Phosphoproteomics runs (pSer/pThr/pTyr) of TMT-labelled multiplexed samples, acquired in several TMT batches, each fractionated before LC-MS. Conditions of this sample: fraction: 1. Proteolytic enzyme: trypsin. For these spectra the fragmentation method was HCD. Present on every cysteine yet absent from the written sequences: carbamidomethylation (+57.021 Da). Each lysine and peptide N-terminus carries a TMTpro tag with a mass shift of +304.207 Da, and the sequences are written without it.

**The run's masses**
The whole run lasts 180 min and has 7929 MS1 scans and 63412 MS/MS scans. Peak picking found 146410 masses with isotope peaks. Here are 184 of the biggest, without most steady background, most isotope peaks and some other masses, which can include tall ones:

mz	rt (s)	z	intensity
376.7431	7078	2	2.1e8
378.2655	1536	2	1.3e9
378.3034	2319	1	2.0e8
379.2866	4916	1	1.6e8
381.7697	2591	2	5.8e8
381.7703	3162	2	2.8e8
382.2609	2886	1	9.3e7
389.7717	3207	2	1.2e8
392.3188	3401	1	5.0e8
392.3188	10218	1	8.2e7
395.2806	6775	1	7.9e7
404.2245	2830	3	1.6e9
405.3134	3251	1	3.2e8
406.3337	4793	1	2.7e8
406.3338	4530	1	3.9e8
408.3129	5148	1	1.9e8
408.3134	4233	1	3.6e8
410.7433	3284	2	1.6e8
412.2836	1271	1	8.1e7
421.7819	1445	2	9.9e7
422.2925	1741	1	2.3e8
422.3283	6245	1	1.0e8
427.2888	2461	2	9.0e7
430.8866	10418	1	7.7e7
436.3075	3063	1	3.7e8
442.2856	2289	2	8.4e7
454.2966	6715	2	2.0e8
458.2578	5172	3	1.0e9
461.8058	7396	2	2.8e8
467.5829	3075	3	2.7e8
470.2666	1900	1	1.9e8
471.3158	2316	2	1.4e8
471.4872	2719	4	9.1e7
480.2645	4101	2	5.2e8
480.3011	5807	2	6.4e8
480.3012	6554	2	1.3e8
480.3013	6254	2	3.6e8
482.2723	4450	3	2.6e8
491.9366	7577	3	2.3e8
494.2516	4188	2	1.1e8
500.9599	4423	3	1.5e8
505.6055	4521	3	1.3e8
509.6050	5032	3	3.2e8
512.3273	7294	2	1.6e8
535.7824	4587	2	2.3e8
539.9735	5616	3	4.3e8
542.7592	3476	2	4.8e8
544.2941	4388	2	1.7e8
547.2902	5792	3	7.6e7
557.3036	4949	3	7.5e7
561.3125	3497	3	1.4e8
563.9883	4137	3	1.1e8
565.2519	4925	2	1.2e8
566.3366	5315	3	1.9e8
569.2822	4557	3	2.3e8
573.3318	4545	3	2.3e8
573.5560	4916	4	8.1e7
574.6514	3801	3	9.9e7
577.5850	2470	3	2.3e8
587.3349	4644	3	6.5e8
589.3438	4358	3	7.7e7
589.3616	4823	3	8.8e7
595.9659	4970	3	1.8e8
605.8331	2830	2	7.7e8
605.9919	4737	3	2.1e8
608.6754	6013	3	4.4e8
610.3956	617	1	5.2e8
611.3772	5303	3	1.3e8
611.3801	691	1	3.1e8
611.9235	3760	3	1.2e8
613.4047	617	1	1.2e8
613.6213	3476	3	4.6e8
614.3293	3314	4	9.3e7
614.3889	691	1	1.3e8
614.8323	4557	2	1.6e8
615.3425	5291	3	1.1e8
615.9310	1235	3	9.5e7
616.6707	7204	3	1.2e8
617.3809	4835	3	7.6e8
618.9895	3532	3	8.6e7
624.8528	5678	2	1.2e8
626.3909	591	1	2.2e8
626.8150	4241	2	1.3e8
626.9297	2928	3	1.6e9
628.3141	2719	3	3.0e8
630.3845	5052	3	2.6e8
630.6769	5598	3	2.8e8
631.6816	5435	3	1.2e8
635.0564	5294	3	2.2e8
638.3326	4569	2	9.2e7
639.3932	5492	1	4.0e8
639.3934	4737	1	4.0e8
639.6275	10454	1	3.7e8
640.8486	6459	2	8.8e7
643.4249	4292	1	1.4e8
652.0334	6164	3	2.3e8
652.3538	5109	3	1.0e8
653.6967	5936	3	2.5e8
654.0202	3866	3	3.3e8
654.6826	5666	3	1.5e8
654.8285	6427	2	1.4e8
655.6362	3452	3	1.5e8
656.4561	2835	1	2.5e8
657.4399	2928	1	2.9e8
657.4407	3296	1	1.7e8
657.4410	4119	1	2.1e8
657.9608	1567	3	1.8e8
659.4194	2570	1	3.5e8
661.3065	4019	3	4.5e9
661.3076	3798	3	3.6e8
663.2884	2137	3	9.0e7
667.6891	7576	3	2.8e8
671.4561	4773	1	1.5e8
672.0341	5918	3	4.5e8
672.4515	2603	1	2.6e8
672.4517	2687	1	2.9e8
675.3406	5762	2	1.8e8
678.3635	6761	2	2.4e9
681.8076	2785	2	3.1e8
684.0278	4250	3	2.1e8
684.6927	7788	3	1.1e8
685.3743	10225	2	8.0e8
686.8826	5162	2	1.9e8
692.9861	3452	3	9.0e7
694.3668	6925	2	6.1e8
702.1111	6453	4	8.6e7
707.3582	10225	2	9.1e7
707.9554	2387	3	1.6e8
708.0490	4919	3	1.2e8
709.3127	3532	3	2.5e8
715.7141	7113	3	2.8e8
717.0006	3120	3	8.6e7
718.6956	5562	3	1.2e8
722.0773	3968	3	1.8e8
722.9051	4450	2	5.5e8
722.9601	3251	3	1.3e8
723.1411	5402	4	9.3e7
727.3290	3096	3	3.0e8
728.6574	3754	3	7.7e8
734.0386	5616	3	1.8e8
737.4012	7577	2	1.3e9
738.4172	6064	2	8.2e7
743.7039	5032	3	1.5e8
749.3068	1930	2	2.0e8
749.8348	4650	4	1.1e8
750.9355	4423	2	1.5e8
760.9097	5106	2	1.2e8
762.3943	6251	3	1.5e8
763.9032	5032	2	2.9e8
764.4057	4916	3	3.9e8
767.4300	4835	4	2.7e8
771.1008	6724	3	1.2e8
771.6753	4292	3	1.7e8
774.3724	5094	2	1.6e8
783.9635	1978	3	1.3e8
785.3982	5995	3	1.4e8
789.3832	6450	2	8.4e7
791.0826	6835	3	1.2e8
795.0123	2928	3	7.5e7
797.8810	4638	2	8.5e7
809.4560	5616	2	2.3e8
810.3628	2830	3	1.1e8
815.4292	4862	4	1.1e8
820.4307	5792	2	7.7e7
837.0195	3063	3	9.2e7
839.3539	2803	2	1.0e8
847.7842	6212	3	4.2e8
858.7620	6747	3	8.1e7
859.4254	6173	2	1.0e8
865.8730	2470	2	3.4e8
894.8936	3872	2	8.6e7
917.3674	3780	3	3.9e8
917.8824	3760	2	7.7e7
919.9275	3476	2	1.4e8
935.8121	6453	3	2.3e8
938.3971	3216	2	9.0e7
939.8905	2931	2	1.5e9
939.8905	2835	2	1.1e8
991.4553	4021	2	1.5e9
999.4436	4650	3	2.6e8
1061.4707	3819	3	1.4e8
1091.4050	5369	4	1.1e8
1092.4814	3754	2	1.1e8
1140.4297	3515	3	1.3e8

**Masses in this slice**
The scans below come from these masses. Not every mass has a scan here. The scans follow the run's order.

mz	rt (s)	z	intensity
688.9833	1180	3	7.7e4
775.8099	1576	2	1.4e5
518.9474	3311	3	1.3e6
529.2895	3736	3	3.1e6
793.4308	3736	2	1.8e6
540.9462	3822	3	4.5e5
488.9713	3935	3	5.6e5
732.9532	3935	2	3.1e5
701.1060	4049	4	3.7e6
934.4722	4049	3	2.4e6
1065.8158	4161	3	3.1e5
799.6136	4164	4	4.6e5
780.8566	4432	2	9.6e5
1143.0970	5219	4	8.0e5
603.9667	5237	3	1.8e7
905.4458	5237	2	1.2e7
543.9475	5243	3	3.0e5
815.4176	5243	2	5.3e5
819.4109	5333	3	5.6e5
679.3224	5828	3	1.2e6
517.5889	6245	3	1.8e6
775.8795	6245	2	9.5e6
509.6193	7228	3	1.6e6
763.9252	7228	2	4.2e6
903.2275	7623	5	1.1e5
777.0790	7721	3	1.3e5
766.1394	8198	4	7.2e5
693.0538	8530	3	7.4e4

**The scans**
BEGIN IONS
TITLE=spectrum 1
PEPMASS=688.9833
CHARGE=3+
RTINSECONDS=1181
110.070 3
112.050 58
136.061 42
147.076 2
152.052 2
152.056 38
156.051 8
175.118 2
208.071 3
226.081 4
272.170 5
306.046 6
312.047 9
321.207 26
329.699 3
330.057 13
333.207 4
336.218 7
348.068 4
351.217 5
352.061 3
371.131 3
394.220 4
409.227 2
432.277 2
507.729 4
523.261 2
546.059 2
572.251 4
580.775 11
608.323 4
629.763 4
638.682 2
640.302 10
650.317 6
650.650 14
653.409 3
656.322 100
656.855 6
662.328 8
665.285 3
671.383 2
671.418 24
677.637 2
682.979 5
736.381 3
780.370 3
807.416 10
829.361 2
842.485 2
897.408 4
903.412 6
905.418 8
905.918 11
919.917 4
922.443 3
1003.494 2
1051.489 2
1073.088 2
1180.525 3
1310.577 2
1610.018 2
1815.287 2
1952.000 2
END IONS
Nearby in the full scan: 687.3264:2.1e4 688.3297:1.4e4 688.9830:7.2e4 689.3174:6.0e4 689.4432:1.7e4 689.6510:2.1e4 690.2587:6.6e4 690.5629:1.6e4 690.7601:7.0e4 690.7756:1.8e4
Peak annotations:
y1 175.118
y2 272.170
y3 409.227
y5 608.323
y6 736.381
y7 807.416
y8 922.443
y9 1051.489
y10 1180.525
b6 2+ 507.729
b7 2+ 572.251
b8 2+ 629.763
b9 2+ 665.285
y8-NH3 905.418
b4-H3PO4 2+ 329.699
b5-H3PO4 2+ 394.220
b7-H3PO4 2+ 523.261
b8-H3PO4 2+ 580.775
precursor-H3PO4 3+ 656.322
precursor-H2O 3+ 682.979
imm(H) 110.070
Best candidate: GRAS[Phospho]EEEDAQAQHPR
Match probability: 0.90

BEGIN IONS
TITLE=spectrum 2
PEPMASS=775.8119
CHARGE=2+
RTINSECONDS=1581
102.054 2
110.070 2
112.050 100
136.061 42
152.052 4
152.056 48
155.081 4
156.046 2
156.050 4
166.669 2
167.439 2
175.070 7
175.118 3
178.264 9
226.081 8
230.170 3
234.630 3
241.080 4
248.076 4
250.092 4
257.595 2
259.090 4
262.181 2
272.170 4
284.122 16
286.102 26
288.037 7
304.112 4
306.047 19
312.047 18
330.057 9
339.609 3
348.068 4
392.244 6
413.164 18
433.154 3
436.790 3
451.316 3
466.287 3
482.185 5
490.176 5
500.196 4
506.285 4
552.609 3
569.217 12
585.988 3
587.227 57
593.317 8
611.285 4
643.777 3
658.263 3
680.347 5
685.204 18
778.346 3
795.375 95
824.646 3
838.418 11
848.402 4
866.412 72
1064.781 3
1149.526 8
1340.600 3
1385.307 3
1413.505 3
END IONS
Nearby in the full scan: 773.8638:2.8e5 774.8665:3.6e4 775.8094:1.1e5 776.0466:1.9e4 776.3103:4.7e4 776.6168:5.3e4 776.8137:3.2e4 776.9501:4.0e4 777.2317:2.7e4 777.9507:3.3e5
Peak annotations:
y6 685.204
b1 392.244
b2 506.285
b3 593.317
b4 680.347
b5 795.375
b6 866.412
b9 1149.526
y2-H3PO4 175.070
y3-H3PO4 304.112
y4-H3PO4 433.154
y5-H3PO4 490.176
y6-H3PO4 587.227
y7-H3PO4 658.263
b5-NH3 778.346
b6-H2O 848.402
a6 838.418
DAP internal 284.122
PGEE internal 413.164
imm(E) 102.054
Best candidate: SNSSDAPGEES[Phospho]S
Match probability: 0.90
Next best: SNSSDAPGEESS[Phospho] 0.10
Localization is not certain.

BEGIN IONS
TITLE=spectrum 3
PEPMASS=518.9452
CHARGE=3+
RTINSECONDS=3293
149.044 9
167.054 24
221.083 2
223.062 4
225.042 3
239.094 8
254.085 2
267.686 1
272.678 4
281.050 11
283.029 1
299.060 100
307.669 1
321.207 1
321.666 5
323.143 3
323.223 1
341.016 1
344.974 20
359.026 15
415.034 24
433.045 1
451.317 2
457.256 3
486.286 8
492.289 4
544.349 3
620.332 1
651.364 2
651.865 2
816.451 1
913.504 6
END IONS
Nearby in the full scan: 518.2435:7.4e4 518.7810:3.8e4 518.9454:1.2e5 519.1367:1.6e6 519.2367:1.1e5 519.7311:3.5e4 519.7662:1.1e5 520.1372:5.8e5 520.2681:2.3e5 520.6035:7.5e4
Peak annotations:
y6 620.332
y8 816.451
y9 913.504
y9 2+ 457.256
b2 2+ 321.666
b2-H3PO4 544.349
b2-H3PO4 2+ 272.678
b3-H3PO4 2+ 321.207
precursor-H3PO4 3+ 486.286
Best candidate: RT[Phospho]PPVALSSSR
Match probability: 0.45
Next best: other 0.55

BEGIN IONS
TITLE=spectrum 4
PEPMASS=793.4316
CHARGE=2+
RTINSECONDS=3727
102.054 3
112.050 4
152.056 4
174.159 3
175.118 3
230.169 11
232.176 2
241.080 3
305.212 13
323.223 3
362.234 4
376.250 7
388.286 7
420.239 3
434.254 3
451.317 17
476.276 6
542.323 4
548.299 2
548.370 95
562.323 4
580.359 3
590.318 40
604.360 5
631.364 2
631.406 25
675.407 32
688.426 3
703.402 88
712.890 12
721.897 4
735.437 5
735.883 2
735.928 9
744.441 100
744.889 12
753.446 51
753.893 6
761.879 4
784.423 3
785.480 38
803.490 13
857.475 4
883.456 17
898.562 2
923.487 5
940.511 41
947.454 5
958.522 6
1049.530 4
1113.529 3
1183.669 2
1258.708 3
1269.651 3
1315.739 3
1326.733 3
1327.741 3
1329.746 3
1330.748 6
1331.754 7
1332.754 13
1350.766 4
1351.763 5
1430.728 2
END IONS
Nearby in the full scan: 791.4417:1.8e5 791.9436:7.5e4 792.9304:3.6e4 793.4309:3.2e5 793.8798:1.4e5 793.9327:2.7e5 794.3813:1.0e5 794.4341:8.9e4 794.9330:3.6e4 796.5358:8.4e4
Peak annotations:
y1 451.317
y2 548.370
y5 883.456
b1 362.234
b2 476.276
b3 590.318
b4 703.402
b6 857.475
y3-H3PO4 631.406
y4-H3PO4 688.426
y5-H3PO4 785.480
y6-H3PO4 898.562
b7-H3PO4 940.511
a3 562.323
a4 675.407
precursor-H3PO4 2+ 744.441
precursor-H2O 2+ 784.423
whole tag 305.212
Best candidate: GNNIPGT[Phospho]PK
Match probability: 0.99

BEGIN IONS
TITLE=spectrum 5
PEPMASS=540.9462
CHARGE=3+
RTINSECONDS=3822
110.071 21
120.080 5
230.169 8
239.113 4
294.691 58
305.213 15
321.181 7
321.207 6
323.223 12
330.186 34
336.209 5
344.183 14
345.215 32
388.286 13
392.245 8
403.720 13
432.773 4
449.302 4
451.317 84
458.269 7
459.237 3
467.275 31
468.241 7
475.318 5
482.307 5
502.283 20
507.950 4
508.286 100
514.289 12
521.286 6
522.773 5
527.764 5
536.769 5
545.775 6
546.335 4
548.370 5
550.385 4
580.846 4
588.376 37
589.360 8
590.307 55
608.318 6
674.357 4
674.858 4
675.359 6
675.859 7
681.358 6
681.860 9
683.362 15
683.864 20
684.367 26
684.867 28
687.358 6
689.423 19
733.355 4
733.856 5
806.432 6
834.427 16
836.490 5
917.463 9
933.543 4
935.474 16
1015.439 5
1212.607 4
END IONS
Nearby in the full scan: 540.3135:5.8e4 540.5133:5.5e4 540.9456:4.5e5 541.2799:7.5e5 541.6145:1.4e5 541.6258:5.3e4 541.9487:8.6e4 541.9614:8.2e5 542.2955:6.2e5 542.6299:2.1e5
Peak annotations:
y1 451.317
y2 588.376
y2 2+ 294.691
y3 689.423
y3 2+ 345.215
y4 836.490
y5 933.543
y5 2+ 467.275
b1 392.245
b2 521.286
y3-H2O 2+ 336.209
y5-H2O 2+ 458.269
b3-H3PO4 590.307
b4-H3PO4 687.358
b5-H3PO4 834.427
b6-H3PO4 935.474
b6-H2O 1015.439
b7-H3PO4 2+ 536.769
precursor-H3PO4 3+ 508.286
TH internal 239.113
imm(H) 110.071
imm(F) 120.080
whole tag 305.213
Best candidate: SES[Phospho]PFTHK
Match probability: 0.98

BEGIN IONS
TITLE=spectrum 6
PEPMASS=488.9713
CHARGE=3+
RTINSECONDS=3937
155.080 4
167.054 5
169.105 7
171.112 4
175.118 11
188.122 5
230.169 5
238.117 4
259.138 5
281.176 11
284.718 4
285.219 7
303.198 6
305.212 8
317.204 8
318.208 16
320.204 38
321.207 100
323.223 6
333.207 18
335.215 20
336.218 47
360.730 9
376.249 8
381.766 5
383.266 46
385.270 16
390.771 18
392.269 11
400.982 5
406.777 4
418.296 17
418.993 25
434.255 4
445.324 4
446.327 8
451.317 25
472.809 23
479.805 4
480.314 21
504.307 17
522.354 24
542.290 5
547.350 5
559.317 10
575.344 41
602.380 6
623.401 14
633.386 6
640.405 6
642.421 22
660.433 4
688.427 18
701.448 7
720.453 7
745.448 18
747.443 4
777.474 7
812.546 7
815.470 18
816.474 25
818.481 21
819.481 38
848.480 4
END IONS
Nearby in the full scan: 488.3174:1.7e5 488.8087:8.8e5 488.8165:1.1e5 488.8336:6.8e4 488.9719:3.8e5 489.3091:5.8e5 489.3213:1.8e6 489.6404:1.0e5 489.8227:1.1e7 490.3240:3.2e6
Peak annotations:
y1 451.317
y2 522.354
y3 623.401
y4 720.453
y4 2+ 360.730
y5 777.474
b1 376.249
b2 504.307
b3 575.344
b4 688.427
b5 745.448
y3-H2O 2+ 303.198
a3 547.350
a4 660.433
whole tag 305.212
Best candidate: AQALGPTAK
Match probability: 0.99

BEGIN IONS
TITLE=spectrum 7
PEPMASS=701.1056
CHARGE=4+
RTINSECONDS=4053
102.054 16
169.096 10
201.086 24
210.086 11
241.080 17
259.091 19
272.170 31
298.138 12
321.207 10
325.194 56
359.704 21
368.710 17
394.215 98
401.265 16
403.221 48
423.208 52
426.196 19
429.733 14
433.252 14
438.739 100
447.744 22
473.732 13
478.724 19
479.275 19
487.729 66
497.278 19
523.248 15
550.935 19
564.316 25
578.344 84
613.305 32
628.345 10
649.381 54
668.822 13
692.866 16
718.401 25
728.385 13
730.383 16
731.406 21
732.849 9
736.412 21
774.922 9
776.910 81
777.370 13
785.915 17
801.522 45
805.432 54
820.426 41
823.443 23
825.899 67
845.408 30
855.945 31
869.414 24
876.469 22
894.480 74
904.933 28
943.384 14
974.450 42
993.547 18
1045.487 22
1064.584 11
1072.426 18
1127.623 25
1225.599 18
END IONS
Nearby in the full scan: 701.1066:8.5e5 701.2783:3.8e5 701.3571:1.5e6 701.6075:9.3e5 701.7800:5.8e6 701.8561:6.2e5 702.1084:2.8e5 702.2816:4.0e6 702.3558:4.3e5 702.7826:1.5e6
Peak annotations:
y2 272.170
y4 801.522
y4 2+ 401.265
y7 1225.599
y7 2+ 613.305
y10 2+ 777.370
y11 2+ 825.899
y11 3+ 550.935
y12 2+ 869.414
y13 2+ 904.933
b2 479.275
b3 578.344
b4 649.381
b5 736.412
b6 823.443
b7 894.480
b8 993.547
b9 1064.584
y7-H3PO4 1127.623
y7-H3PO4 2+ 564.316
y8-H3PO4 2+ 628.345
y8-NH3 2+ 668.822
y9-H3PO4 2+ 692.866
y9-H2O 2+ 732.849
y10-H3PO4 2+ 728.385
y11-H3PO4 2+ 776.910
y12-H3PO4 2+ 820.426
y13-H3PO4 2+ 855.945
b5-H2O 718.401
b6-H2O 805.432
b7-H2O 876.469
PA internal 169.096
AE internal 201.086
PAE internal 298.138
PAEQ internal 426.196
PAEQP internal 523.248
imm(E) 102.054
Best candidate: SSVASSAVASPAEQPCS[Phospho]PKPR
Match probability: 0.99

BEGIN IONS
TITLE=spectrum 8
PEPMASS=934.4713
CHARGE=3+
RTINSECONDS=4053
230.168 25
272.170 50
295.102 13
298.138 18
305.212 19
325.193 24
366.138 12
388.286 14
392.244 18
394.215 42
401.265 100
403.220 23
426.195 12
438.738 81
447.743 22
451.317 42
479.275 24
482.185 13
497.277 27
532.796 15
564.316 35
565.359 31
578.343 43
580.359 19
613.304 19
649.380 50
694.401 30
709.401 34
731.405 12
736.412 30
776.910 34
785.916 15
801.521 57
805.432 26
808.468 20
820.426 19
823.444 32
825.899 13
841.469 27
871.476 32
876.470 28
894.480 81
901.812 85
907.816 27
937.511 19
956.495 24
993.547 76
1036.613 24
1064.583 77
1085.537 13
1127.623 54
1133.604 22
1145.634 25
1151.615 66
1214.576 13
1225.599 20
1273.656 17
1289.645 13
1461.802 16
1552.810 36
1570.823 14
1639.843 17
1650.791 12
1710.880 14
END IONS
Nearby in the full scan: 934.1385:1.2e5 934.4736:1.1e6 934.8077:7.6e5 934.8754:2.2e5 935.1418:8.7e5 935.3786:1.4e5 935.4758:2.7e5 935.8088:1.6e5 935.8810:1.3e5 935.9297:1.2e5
The same neutral mass as scan 7, at another charge and at about the same time. Recurring here: that scan's b8, b9, y2, y4, y4 2+, y7, y7 2+ and y11 2+.
Peak annotations:
y2 272.170
y4 801.521
y4 2+ 401.265
y7 1225.599
y7 2+ 613.304
y11 1650.791
y11 2+ 825.899
b1 392.244
b2 479.275
b3 578.343
b4 649.380
b5 736.412
b6 823.444
b7 894.480
b8 993.547
b9 1064.583
b10 1151.615
y7-H3PO4 1127.623
y7-H3PO4 2+ 564.316
y11-H3PO4 1552.810
y11-H3PO4 2+ 776.910
y12-H3PO4 1639.843
y12-H3PO4 2+ 820.426
y13-H3PO4 1710.880
b6-H2O 805.432
b7-H2O 876.470
b10-H2O 1133.604
precursor-H3PO4 3+ 901.812
PAE internal 298.138
PAEQ internal 426.195
whole tag 305.212
Best candidate: SSVASSAVASPAEQPCS[Phospho]PKPR
Match probability: 0.99

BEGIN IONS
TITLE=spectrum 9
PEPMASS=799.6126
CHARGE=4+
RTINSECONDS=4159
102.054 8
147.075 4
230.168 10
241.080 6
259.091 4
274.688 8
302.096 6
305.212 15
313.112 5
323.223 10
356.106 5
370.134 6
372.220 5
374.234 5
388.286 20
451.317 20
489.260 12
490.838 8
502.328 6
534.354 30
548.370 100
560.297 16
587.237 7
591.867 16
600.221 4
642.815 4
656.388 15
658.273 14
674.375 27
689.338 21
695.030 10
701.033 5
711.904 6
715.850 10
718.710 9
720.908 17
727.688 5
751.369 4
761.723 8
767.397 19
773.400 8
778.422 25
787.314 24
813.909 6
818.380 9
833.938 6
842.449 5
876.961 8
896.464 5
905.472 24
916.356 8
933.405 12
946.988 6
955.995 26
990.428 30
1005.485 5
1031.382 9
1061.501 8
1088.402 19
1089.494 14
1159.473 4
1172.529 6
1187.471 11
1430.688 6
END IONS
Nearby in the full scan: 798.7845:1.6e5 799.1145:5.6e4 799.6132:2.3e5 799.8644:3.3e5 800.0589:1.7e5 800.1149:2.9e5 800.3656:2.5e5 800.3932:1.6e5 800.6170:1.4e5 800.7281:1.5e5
Peak annotations:
y1 451.317
y2 548.370
y2 2+ 274.688
y3 2+ 490.838
y4 2+ 534.354
y5 2+ 591.867
y6 2+ 656.388
y7 2+ 720.908
y8 2+ 778.422
y9 2+ 842.449
b2 587.237
b3 658.273
b4 787.314
b5 916.356
b6 1031.382
b7 1088.402
b8 1187.471
y7-H2O 2+ 711.904
y9-NH3 2+ 833.938
y10-H3PO4 2+ 876.961
y11-H3PO4 2+ 905.472
y12-H3PO4 2+ 955.995
b2-H3PO4 489.260
b3-H3PO4 560.297
b4-H3PO4 689.338
b5-H3PO4 818.380
b6-H3PO4 933.405
b7-H3PO4 990.428
b8-H3PO4 1089.494
a8 1159.473
EE-H2O internal 241.080
EE internal 259.091
EDG internal 302.096
imm(E) 102.054
whole tag 305.212
Best candidate: S[Phospho]DAEEDGVTGS[Phospho]QDEEDSKPK
Match probability: 0.98

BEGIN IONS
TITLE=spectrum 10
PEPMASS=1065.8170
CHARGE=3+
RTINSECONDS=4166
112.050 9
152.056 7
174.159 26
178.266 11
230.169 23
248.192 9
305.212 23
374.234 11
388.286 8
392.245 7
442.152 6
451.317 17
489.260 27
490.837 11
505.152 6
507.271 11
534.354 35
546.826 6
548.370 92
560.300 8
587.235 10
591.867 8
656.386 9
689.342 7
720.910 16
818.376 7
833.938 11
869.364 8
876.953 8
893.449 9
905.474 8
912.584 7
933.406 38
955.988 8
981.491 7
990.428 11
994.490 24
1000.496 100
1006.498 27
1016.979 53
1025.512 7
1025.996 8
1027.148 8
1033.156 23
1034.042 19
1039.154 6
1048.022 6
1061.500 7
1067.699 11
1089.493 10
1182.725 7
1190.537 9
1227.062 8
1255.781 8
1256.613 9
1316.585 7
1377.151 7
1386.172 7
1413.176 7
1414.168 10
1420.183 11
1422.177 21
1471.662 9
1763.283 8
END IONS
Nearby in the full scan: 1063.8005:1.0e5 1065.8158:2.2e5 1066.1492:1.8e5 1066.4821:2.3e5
Same neutral mass as scan 9, at another charge and at about the same time. The peaks in common include scan 9's b2, y1, y2, y3 2+, y4 2+, y5 2+, y6 2+ and y7 2+.
Peak annotations:
y1 451.317
y2 548.370
y3 2+ 490.837
y4 1067.699
y4 2+ 534.354
y5 1182.725
y5 2+ 591.867
y6 2+ 656.386
y7 2+ 720.910
b2 587.235
y9-NH3 2+ 833.938
y10-H3PO4 2+ 876.953
y11-H3PO4 2+ 905.474
y12-H3PO4 2+ 955.988
y14-H3PO4 2+ 1034.042
b2-H3PO4 489.260
b3-H3PO4 560.300
b4-H3PO4 689.342
b5-H3PO4 818.376
b6-H3PO4 933.406
b7-H3PO4 990.428
b8-H3PO4 1089.493
b9-H3PO4 1190.537
precursor-H3PO4 3+ 1033.156
whole tag 305.212
Best candidate: S[Phospho]DAEEDGVTGS[Phospho]QDEEDSKPK
Match probability: 0.75
Next best: other 0.25

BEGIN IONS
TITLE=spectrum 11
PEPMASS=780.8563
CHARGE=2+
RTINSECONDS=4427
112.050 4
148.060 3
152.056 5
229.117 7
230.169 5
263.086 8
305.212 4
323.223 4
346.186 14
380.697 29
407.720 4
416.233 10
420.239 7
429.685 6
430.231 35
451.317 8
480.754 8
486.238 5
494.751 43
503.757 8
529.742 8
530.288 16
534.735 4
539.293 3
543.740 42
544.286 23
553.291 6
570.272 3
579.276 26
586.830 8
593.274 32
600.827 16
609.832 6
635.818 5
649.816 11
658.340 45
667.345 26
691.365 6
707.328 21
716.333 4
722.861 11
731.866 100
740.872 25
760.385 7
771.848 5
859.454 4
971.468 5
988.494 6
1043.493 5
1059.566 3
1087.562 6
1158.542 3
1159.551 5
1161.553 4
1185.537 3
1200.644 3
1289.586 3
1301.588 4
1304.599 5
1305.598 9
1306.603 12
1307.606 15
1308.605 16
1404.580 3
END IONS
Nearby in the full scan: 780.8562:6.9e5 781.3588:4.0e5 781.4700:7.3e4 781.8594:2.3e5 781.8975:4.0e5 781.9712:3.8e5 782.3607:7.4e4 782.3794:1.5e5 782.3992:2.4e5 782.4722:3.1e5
Peak annotations:
y1 148.060
y2 263.086
b1 420.239
b3 691.365
b6 2+ 543.740
b7 1185.537
b7 2+ 593.274
b8 2+ 649.816
b9 2+ 707.328
y9-H3PO4 1043.493
b4-H3PO4 760.385
b5-H3PO4 859.454
b5-H3PO4 2+ 430.231
b6-H3PO4 988.494
b6-H3PO4 2+ 494.751
b6-H2O 2+ 534.735
b7-H3PO4 1087.562
b7-H3PO4 2+ 544.286
b8-H3PO4 1200.644
b8-H3PO4 2+ 600.827
b9-H3PO4 2+ 658.340
precursor-H3PO4 2+ 731.866
precursor-H2O 2+ 771.848
VE internal 229.117
whole tag 305.212
Best candidate: DRDS[Phospho]VEVLDE
Match probability: 0.99

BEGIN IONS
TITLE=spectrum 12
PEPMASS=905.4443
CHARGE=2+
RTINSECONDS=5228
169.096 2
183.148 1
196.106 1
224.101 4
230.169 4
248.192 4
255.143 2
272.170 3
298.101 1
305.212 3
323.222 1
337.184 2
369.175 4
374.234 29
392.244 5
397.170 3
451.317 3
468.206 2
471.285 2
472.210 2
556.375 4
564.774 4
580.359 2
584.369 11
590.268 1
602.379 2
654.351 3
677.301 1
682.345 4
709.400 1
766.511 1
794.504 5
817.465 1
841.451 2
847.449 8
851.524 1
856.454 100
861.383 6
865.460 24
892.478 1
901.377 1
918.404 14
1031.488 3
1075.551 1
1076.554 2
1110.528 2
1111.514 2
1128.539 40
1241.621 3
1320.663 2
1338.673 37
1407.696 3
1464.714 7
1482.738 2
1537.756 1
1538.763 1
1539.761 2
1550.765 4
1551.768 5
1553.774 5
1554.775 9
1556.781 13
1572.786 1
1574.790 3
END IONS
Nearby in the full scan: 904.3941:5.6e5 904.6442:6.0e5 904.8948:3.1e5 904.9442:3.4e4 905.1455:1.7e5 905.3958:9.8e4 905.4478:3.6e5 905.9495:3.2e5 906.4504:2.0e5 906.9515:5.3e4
Peak annotations:
y2 272.170
y5 590.268
y6 677.301
y8 861.383
y9 918.404
y10 1031.488
y11 1128.539
y11 2+ 564.774
y12 1241.621
y13 1338.673
b1 472.210
b3 682.345
b5 892.478
y2-NH3 255.143
y9-NH3 901.377
y11-H2O 1110.528
y11-NH3 1111.514
y13-H2O 1320.663
b2-H3PO4 471.285
b3-H3PO4 584.369
b5-H3PO4 794.504
b6-H3PO4 851.524
a3 654.351
precursor-H3PO4 2+ 856.454
whole tag 305.212
Best candidate: S[Phospho]PLPIGPSSCASPR
Match probability: 0.99

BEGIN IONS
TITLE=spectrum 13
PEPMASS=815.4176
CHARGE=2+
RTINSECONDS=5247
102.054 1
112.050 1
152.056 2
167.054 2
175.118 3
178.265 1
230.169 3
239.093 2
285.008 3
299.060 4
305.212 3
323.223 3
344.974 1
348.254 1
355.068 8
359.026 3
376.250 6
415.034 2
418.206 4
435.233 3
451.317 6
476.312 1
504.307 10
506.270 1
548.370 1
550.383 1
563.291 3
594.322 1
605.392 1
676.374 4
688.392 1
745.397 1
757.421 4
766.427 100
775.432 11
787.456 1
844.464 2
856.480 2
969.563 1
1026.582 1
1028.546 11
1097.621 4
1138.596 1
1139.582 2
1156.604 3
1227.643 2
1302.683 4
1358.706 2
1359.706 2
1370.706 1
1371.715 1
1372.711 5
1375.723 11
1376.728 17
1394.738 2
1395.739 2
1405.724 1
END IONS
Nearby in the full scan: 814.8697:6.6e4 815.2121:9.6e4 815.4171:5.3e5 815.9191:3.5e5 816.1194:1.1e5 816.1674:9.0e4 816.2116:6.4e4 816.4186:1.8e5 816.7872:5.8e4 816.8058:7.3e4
Peak annotations:
y1 175.118
y3 435.233
y4 506.270
y5 563.291
y6 676.374
b1 376.250
b2 504.307
b4 688.392
b5 787.456
y3-NH3 418.206
y7-H3PO4 745.397
y8-H3PO4 844.464
y10-H3PO4 1028.546
y11-H3PO4 1156.604
b6-H3PO4 856.480
b7-H3PO4 969.563
b8-H3PO4 1026.582
b9-H3PO4 1097.621
a1 348.254
a2 476.312
precursor-H3PO4 2+ 766.427
whole tag 305.212
Best candidate: AQPSVS[Phospho]LGAPYR
Match probability: 0.99

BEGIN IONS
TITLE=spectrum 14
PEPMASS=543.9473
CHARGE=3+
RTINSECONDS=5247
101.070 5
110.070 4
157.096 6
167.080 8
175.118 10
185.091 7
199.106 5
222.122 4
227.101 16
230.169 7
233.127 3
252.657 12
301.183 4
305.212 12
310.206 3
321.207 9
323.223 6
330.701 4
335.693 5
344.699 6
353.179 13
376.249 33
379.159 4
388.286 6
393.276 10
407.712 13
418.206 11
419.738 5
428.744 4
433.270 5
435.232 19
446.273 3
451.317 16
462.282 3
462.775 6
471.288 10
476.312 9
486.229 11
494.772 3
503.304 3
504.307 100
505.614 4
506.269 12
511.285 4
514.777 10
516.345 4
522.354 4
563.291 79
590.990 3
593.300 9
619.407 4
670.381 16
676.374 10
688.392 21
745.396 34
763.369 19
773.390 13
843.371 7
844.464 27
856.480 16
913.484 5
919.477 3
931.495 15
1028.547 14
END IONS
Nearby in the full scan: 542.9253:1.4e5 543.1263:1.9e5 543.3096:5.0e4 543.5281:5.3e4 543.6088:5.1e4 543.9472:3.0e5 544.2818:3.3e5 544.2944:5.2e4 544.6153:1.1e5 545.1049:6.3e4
Same neutral mass as scan 13, in a different charge state and at about the same time. The peaks in common include that scan's b1, b2, b4, y1, y3, y4, y5 and y6.
Peak annotations:
y1 175.118
y3 435.232
y4 506.269
y5 563.291
y6 676.374
y7 843.371
b1 376.249
b2 504.307
b4 688.392
y3-NH3 418.206
y7-H3PO4 745.396
y8-H3PO4 844.464
y9-H3PO4 931.495
y10-H3PO4 1028.547
y10-H3PO4 2+ 514.777
b4-H2O 670.381
b6-H3PO4 856.480
a2 476.312
precursor-H3PO4 3+ 511.285
PS-CO internal 157.096
PS-H2O internal 167.080
PS internal 185.091
imm(Q) 101.070
whole tag 305.212
Best candidate: AQPSVS[Phospho]LGAPYR
Match probability: 0.99

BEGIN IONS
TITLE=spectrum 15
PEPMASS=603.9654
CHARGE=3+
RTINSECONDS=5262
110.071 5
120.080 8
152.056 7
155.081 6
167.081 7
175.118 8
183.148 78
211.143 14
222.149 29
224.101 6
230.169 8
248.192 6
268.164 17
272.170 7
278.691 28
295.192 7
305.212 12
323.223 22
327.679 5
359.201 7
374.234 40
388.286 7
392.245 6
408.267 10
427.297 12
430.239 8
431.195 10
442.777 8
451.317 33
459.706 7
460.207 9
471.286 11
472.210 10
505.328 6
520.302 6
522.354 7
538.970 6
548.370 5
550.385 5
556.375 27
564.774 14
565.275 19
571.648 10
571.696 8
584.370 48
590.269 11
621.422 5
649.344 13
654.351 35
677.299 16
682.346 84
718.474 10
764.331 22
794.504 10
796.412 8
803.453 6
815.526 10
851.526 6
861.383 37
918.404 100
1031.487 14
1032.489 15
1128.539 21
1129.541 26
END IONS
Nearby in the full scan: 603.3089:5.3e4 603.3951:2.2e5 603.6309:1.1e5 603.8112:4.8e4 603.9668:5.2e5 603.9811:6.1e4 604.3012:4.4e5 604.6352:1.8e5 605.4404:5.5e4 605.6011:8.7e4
The same neutral mass as scan 12, in a different charge state. The peaks in common include that scan's y2, y5, y6, y8, y9, y10, y11 and y11 2+.
Peak annotations:
y1 175.118
y2 272.170
y3 359.201
y4 430.239
y5 590.269
y6 677.299
y7 764.331
y8 861.383
y8 2+ 431.195
y9 918.404
y9 2+ 459.706
y10 1031.487
y11 1128.539
y11 2+ 564.774
b1 472.210
b3 682.346
b2-H3PO4 471.286
b3-H3PO4 584.370
b5-H3PO4 794.504
b6-H3PO4 851.526
a3 654.351
GP internal 155.081
PL-CO internal 183.148
PL internal 211.143
PIG internal 268.164
whole tag 305.212
y11 2+ 13C 565.275
y10 13C 1032.489
y11 13C 1129.541
Best candidate: S[Phospho]PLPIGPSSCASPR
Match probability: 0.99

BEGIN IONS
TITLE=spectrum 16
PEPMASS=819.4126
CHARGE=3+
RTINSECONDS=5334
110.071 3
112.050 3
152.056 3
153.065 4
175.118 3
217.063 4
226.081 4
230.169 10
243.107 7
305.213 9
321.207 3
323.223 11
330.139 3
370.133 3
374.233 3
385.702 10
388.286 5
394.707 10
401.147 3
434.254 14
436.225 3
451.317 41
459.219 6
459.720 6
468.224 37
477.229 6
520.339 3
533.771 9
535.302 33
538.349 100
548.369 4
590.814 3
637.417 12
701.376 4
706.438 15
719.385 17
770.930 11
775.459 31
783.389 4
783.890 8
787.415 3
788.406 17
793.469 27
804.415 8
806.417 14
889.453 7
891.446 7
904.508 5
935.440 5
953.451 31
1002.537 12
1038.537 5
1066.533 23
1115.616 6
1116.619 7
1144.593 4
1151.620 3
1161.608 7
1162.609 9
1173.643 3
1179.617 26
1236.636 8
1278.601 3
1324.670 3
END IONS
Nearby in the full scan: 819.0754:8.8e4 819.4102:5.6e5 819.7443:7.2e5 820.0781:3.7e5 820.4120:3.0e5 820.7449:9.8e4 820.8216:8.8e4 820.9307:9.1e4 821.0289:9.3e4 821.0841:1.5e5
Peak annotations:
y1 451.317
y2 538.349
y3 637.417
y4 804.415
y5 891.446
b1 434.254
b2 535.302
b4 719.385
b5 806.417
b6 953.451
b7 1066.533
b8 1179.617
b9 1236.636
y2-H2O 520.339
y4-H3PO4 706.438
y5-H3PO4 793.469
b4-H2O 701.376
b5-H2O 788.406
b6-CH4SO 889.453
b6-H2O 935.440
b7-CH4SO 1002.537
b8-CH4SO 1115.616
b8-H2O 1161.608
a7 1038.537
a8 1151.620
NQ internal 243.107
SNQ internal 330.139
whole tag 305.213
b8-CH4SO 13C 1116.619
b8-H2O 13C 1162.609
Best candidate: ETPSSM[Oxidation]LLGSNQSS[Phospho]VSK
Match probability: 0.98

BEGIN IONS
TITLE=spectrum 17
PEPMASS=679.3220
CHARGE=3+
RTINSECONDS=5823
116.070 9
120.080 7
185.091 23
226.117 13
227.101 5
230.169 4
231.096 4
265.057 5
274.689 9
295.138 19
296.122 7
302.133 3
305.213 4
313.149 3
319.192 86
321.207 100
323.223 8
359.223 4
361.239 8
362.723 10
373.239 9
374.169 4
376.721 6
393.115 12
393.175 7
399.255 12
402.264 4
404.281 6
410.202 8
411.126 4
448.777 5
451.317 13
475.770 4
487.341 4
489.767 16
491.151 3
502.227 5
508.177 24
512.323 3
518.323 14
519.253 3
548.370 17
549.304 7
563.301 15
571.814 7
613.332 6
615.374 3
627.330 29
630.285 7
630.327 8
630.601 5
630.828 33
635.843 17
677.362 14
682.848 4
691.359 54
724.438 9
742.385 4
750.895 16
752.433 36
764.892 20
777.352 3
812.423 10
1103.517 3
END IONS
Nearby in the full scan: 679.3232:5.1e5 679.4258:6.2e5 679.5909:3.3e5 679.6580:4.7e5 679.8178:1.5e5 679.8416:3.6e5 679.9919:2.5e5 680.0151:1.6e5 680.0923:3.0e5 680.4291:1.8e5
Peak annotations:
y1 116.070
y3 411.126
y4 508.177
b1 404.281
b2 518.323
b3 615.374
b4 752.433
b4 2+ 376.721
b6 2+ 489.767
b7 2+ 563.301
b8 2+ 627.330
b9 2+ 691.359
b10 2+ 764.892
y2-H3PO4 185.091
y2-H2O 265.057
y3-H3PO4 313.149
y3-H2O 393.115
y4-H3PO4 410.202
y4-NH3 491.151
b9-NH3 2+ 682.848
a4 724.438
PEF internal 374.169
PEFQ internal 502.227
PEFQQ internal 630.285
PEFQQF internal 777.352
imm(F) 120.080
whole tag 305.213
Best candidate: VNPHPEFQQFPQS[Phospho]P
Match probability: 0.95

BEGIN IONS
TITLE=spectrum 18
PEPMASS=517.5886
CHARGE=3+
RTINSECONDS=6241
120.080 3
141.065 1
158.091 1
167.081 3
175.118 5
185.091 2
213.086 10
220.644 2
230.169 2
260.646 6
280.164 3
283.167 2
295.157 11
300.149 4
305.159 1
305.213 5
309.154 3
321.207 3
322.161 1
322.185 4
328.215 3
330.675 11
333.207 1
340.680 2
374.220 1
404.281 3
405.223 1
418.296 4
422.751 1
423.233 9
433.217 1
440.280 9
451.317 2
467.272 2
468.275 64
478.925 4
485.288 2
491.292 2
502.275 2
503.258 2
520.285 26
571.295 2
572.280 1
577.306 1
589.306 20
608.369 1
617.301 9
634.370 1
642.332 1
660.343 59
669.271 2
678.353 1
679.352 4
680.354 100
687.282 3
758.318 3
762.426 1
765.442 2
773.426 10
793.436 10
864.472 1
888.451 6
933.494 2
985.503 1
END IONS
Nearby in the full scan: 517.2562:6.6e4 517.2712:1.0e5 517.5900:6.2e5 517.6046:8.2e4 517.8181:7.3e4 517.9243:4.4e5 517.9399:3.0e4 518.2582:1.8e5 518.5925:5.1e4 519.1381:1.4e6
Peak annotations:
y1 175.118
y2 322.185
y3 423.233
y4 520.285
y4 2+ 260.646
y5 687.282
y6 758.318
b1 468.275
b3 680.354
b4 793.436
b5 864.472
y1-NH3 158.091
y2-NH3 305.159
y3-H2O 405.223
y4-H2O 502.275
y4-NH3 503.258
y5-H3PO4 589.306
y5-H2O 669.271
y5-H3PO4 2+ 295.157
y6-H3PO4 660.343
y6-H3PO4 2+ 330.675
y7-H3PO4 773.426
y8-H3PO4 888.451
y9-H3PO4 985.503
b6-H3PO4 933.494
a1 440.280
a4 765.442
PD-CO internal 185.091
PD internal 213.086
imm(F) 120.080
whole tag 305.213
Best candidate: YPDIAS[Phospho]PTFR
Match probability: 0.99

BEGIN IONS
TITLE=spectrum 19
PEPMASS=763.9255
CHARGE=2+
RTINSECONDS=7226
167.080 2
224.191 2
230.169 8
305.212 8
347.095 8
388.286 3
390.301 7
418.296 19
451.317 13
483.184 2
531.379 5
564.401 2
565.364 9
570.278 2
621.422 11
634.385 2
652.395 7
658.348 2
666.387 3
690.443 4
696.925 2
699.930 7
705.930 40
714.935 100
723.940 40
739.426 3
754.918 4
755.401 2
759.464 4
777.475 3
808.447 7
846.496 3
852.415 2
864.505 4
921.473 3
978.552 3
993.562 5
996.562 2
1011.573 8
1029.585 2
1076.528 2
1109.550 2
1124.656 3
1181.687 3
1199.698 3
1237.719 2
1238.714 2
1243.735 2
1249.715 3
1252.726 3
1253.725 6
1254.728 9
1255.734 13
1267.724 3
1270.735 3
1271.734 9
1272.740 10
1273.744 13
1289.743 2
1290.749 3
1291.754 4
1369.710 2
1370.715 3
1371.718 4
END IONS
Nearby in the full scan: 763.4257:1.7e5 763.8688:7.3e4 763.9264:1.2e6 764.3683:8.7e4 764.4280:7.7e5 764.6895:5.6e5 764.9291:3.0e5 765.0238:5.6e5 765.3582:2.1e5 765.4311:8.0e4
Peak annotations:
y1 451.317
y2 564.401
y3 621.422
y7 1109.550
b1 418.296
b2 565.364
b3 652.395
b4 739.426
b7 1076.528
y4-H3PO4 690.443
y5-H3PO4 777.475
y6-H3PO4 864.505
y7-H3PO4 1011.573
b3-H2O 634.385
b5-H3PO4 808.447
b7-H3PO4 978.552
a1 390.301
precursor-H3PO4 2+ 714.935
precursor-H2O 2+ 754.918
whole tag 305.212
Best candidate: LFSSS[Phospho]GLK
Match probability: 0.98

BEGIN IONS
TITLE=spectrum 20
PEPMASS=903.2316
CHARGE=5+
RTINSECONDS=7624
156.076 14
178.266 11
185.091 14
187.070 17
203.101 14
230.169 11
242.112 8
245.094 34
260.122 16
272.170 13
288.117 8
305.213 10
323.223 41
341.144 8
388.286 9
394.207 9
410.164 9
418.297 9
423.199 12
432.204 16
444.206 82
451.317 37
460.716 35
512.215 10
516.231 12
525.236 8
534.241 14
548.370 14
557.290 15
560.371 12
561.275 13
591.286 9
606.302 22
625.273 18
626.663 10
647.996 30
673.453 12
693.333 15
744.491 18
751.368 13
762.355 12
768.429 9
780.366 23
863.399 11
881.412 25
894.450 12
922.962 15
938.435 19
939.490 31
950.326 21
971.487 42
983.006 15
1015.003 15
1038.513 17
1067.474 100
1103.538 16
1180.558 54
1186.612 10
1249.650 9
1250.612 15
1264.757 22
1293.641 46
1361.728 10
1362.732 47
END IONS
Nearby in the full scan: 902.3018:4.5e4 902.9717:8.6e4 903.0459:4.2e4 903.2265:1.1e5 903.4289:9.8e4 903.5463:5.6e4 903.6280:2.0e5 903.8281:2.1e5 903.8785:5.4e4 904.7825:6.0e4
Peak annotations:
y1 451.317
y15 2+ 1186.612
b7 1067.474
b8 1180.558
b9 1293.641
Best candidate: ADM[Oxidation]ANEDLLSDGTN[Deamidated]ENESGFWDSFKWGFSGQK
Match probability: 0.25
Next best: ADM[Oxidation]ANEDLLSDGTNEN[Deamidated]ESGFWDSFKWGFSGQK 0.20; ADM[Oxidation]ANEDLLSDGTNENESGFWDSFKWGFSGQK picked at isotope +1 0.10; other 0.45
Deamidation and a 13C precursor both add about 1 Da.

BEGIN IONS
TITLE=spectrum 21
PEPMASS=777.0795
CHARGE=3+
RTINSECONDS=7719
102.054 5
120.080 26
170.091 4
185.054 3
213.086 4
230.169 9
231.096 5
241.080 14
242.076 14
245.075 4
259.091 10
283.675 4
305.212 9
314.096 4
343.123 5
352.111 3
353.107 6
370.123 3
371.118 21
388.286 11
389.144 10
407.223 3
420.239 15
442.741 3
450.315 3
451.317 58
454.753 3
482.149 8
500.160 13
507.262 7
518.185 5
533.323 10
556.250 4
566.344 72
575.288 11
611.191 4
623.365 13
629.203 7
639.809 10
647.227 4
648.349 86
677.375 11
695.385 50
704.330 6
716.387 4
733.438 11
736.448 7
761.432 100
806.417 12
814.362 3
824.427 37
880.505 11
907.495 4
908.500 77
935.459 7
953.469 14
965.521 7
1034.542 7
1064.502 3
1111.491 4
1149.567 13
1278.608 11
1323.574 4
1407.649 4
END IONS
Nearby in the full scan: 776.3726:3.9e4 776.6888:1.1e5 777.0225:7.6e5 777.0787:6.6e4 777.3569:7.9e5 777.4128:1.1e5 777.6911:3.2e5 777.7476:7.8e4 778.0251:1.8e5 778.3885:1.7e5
Peak annotations: -
Best candidate: no reliable match

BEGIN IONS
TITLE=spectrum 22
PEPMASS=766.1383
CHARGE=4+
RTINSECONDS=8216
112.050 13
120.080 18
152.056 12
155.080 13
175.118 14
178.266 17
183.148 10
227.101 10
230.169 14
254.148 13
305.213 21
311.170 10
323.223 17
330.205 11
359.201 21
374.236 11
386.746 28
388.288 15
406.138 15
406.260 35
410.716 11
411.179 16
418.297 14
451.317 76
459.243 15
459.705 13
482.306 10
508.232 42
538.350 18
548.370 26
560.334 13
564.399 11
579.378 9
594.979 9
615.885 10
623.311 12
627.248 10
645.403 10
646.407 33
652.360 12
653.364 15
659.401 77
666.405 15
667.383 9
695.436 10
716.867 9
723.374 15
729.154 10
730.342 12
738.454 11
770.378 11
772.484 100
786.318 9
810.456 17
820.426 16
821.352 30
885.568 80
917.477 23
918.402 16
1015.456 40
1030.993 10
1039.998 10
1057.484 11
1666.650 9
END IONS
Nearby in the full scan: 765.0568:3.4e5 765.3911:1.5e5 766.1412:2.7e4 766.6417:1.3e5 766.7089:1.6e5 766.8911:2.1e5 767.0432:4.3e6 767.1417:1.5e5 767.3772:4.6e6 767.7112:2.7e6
Peak annotations:
y1 175.118
y3 359.201
y5 627.248
y7 821.352
y7 2+ 411.179
y8 918.402
y8 2+ 459.705
y9 1015.456
y9 2+ 508.232
b1 406.260
b3 560.334
b4 659.401
b5 772.484
b6 885.568
y7-H3PO4 723.374
y8-H3PO4 820.426
y8-H3PO4 2+ 410.716
y9-H3PO4 917.477
y9-H3PO4 2+ 459.243
y22-H3PO4 2+ 1039.998
PG internal 155.080
PGV internal 254.148
PGVG internal 311.170
imm(F) 120.080
whole tag 305.213
Best candidate: TPGVLLPGVGGPSAFGM[Oxidation]TSPPPPTS[Phospho]PSR
Match probability: 0.80
Next best: TPGVLLPGVGGPSAFGM[Oxidation]TSPPPPT[Phospho]SPSR 0.10
Localization is not certain.

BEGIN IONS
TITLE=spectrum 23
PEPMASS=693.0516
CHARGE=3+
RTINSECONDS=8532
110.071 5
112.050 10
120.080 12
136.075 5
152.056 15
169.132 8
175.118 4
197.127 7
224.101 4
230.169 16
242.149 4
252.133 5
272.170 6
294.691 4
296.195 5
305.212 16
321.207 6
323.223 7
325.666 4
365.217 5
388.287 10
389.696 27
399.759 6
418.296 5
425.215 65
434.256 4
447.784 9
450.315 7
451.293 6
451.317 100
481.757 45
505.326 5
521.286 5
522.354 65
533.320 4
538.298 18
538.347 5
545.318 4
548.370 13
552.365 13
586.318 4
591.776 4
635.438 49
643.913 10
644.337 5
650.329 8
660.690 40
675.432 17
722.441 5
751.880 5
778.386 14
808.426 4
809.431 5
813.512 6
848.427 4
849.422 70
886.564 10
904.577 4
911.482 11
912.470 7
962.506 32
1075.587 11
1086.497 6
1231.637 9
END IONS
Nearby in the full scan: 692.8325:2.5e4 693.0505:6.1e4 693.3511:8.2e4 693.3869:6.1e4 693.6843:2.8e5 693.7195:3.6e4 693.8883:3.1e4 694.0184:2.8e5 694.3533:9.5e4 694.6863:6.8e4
Peak annotations:
y1 451.317
y2 522.354
y3 635.438
b2 521.286
b3 650.329
b4 778.386
b5 849.422
b6 962.506
b7 1075.587
y2-NH3 505.326
y6-H3PO4 904.577
b9-H3PO4 1231.637
whole tag 305.212
Best candidate: TDEQALLS[Phospho]SILAK
Match probability: 0.55
Next best: TDEQALLSS[Phospho]ILAK 0.45
Localization is not certain.

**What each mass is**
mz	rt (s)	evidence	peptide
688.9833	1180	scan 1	GRAS[Phospho]EEEDAQAQHPR
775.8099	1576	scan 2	SNSSDAPGEES[Phospho]S (site uncertain)
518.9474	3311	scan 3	RT[Phospho]PPVALSSSR (only a guess)
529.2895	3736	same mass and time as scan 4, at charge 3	GNNIPGT[Phospho]PK
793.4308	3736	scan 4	GNNIPGT[Phospho]PK
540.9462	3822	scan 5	SES[Phospho]PFTHK
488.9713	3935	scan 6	AQALGPTAK
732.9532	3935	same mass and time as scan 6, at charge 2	AQALGPTAK
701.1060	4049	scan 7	SSVASSAVASPAEQPCS[Phospho]PKPR
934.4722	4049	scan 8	SSVASSAVASPAEQPCS[Phospho]PKPR
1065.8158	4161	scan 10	S[Phospho]DAEEDGVTGS[Phospho]QDEEDSKPK (uncertain)
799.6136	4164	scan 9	S[Phospho]DAEEDGVTGS[Phospho]QDEEDSKPK
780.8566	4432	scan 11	DRDS[Phospho]VEVLDE
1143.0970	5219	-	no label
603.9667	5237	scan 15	S[Phospho]PLPIGPSSCASPR
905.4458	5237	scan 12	S[Phospho]PLPIGPSSCASPR
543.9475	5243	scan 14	AQPSVS[Phospho]LGAPYR
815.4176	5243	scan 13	AQPSVS[Phospho]LGAPYR
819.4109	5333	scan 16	ETPSSM[Oxidation]LLGSNQSS[Phospho]VSK
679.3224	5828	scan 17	VNPHPEFQQFPQS[Phospho]P
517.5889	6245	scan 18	YPDIAS[Phospho]PTFR
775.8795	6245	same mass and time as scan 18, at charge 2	YPDIAS[Phospho]PTFR
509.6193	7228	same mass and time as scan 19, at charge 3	LFSSS[Phospho]GLK
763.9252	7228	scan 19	LFSSS[Phospho]GLK
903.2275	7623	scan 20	ADM[Oxidation]ANEDLLSDGTN[Deamidated]ENESGFWDSFKWGFSGQK (only a guess)
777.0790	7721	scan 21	no label
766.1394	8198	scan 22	TPGVLLPGVGGPSAFGM[Oxidation]TSPPPPTS[Phospho]PSR (site uncertain)
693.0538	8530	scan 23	TDEQALLS[Phospho]SILAK (site uncertain)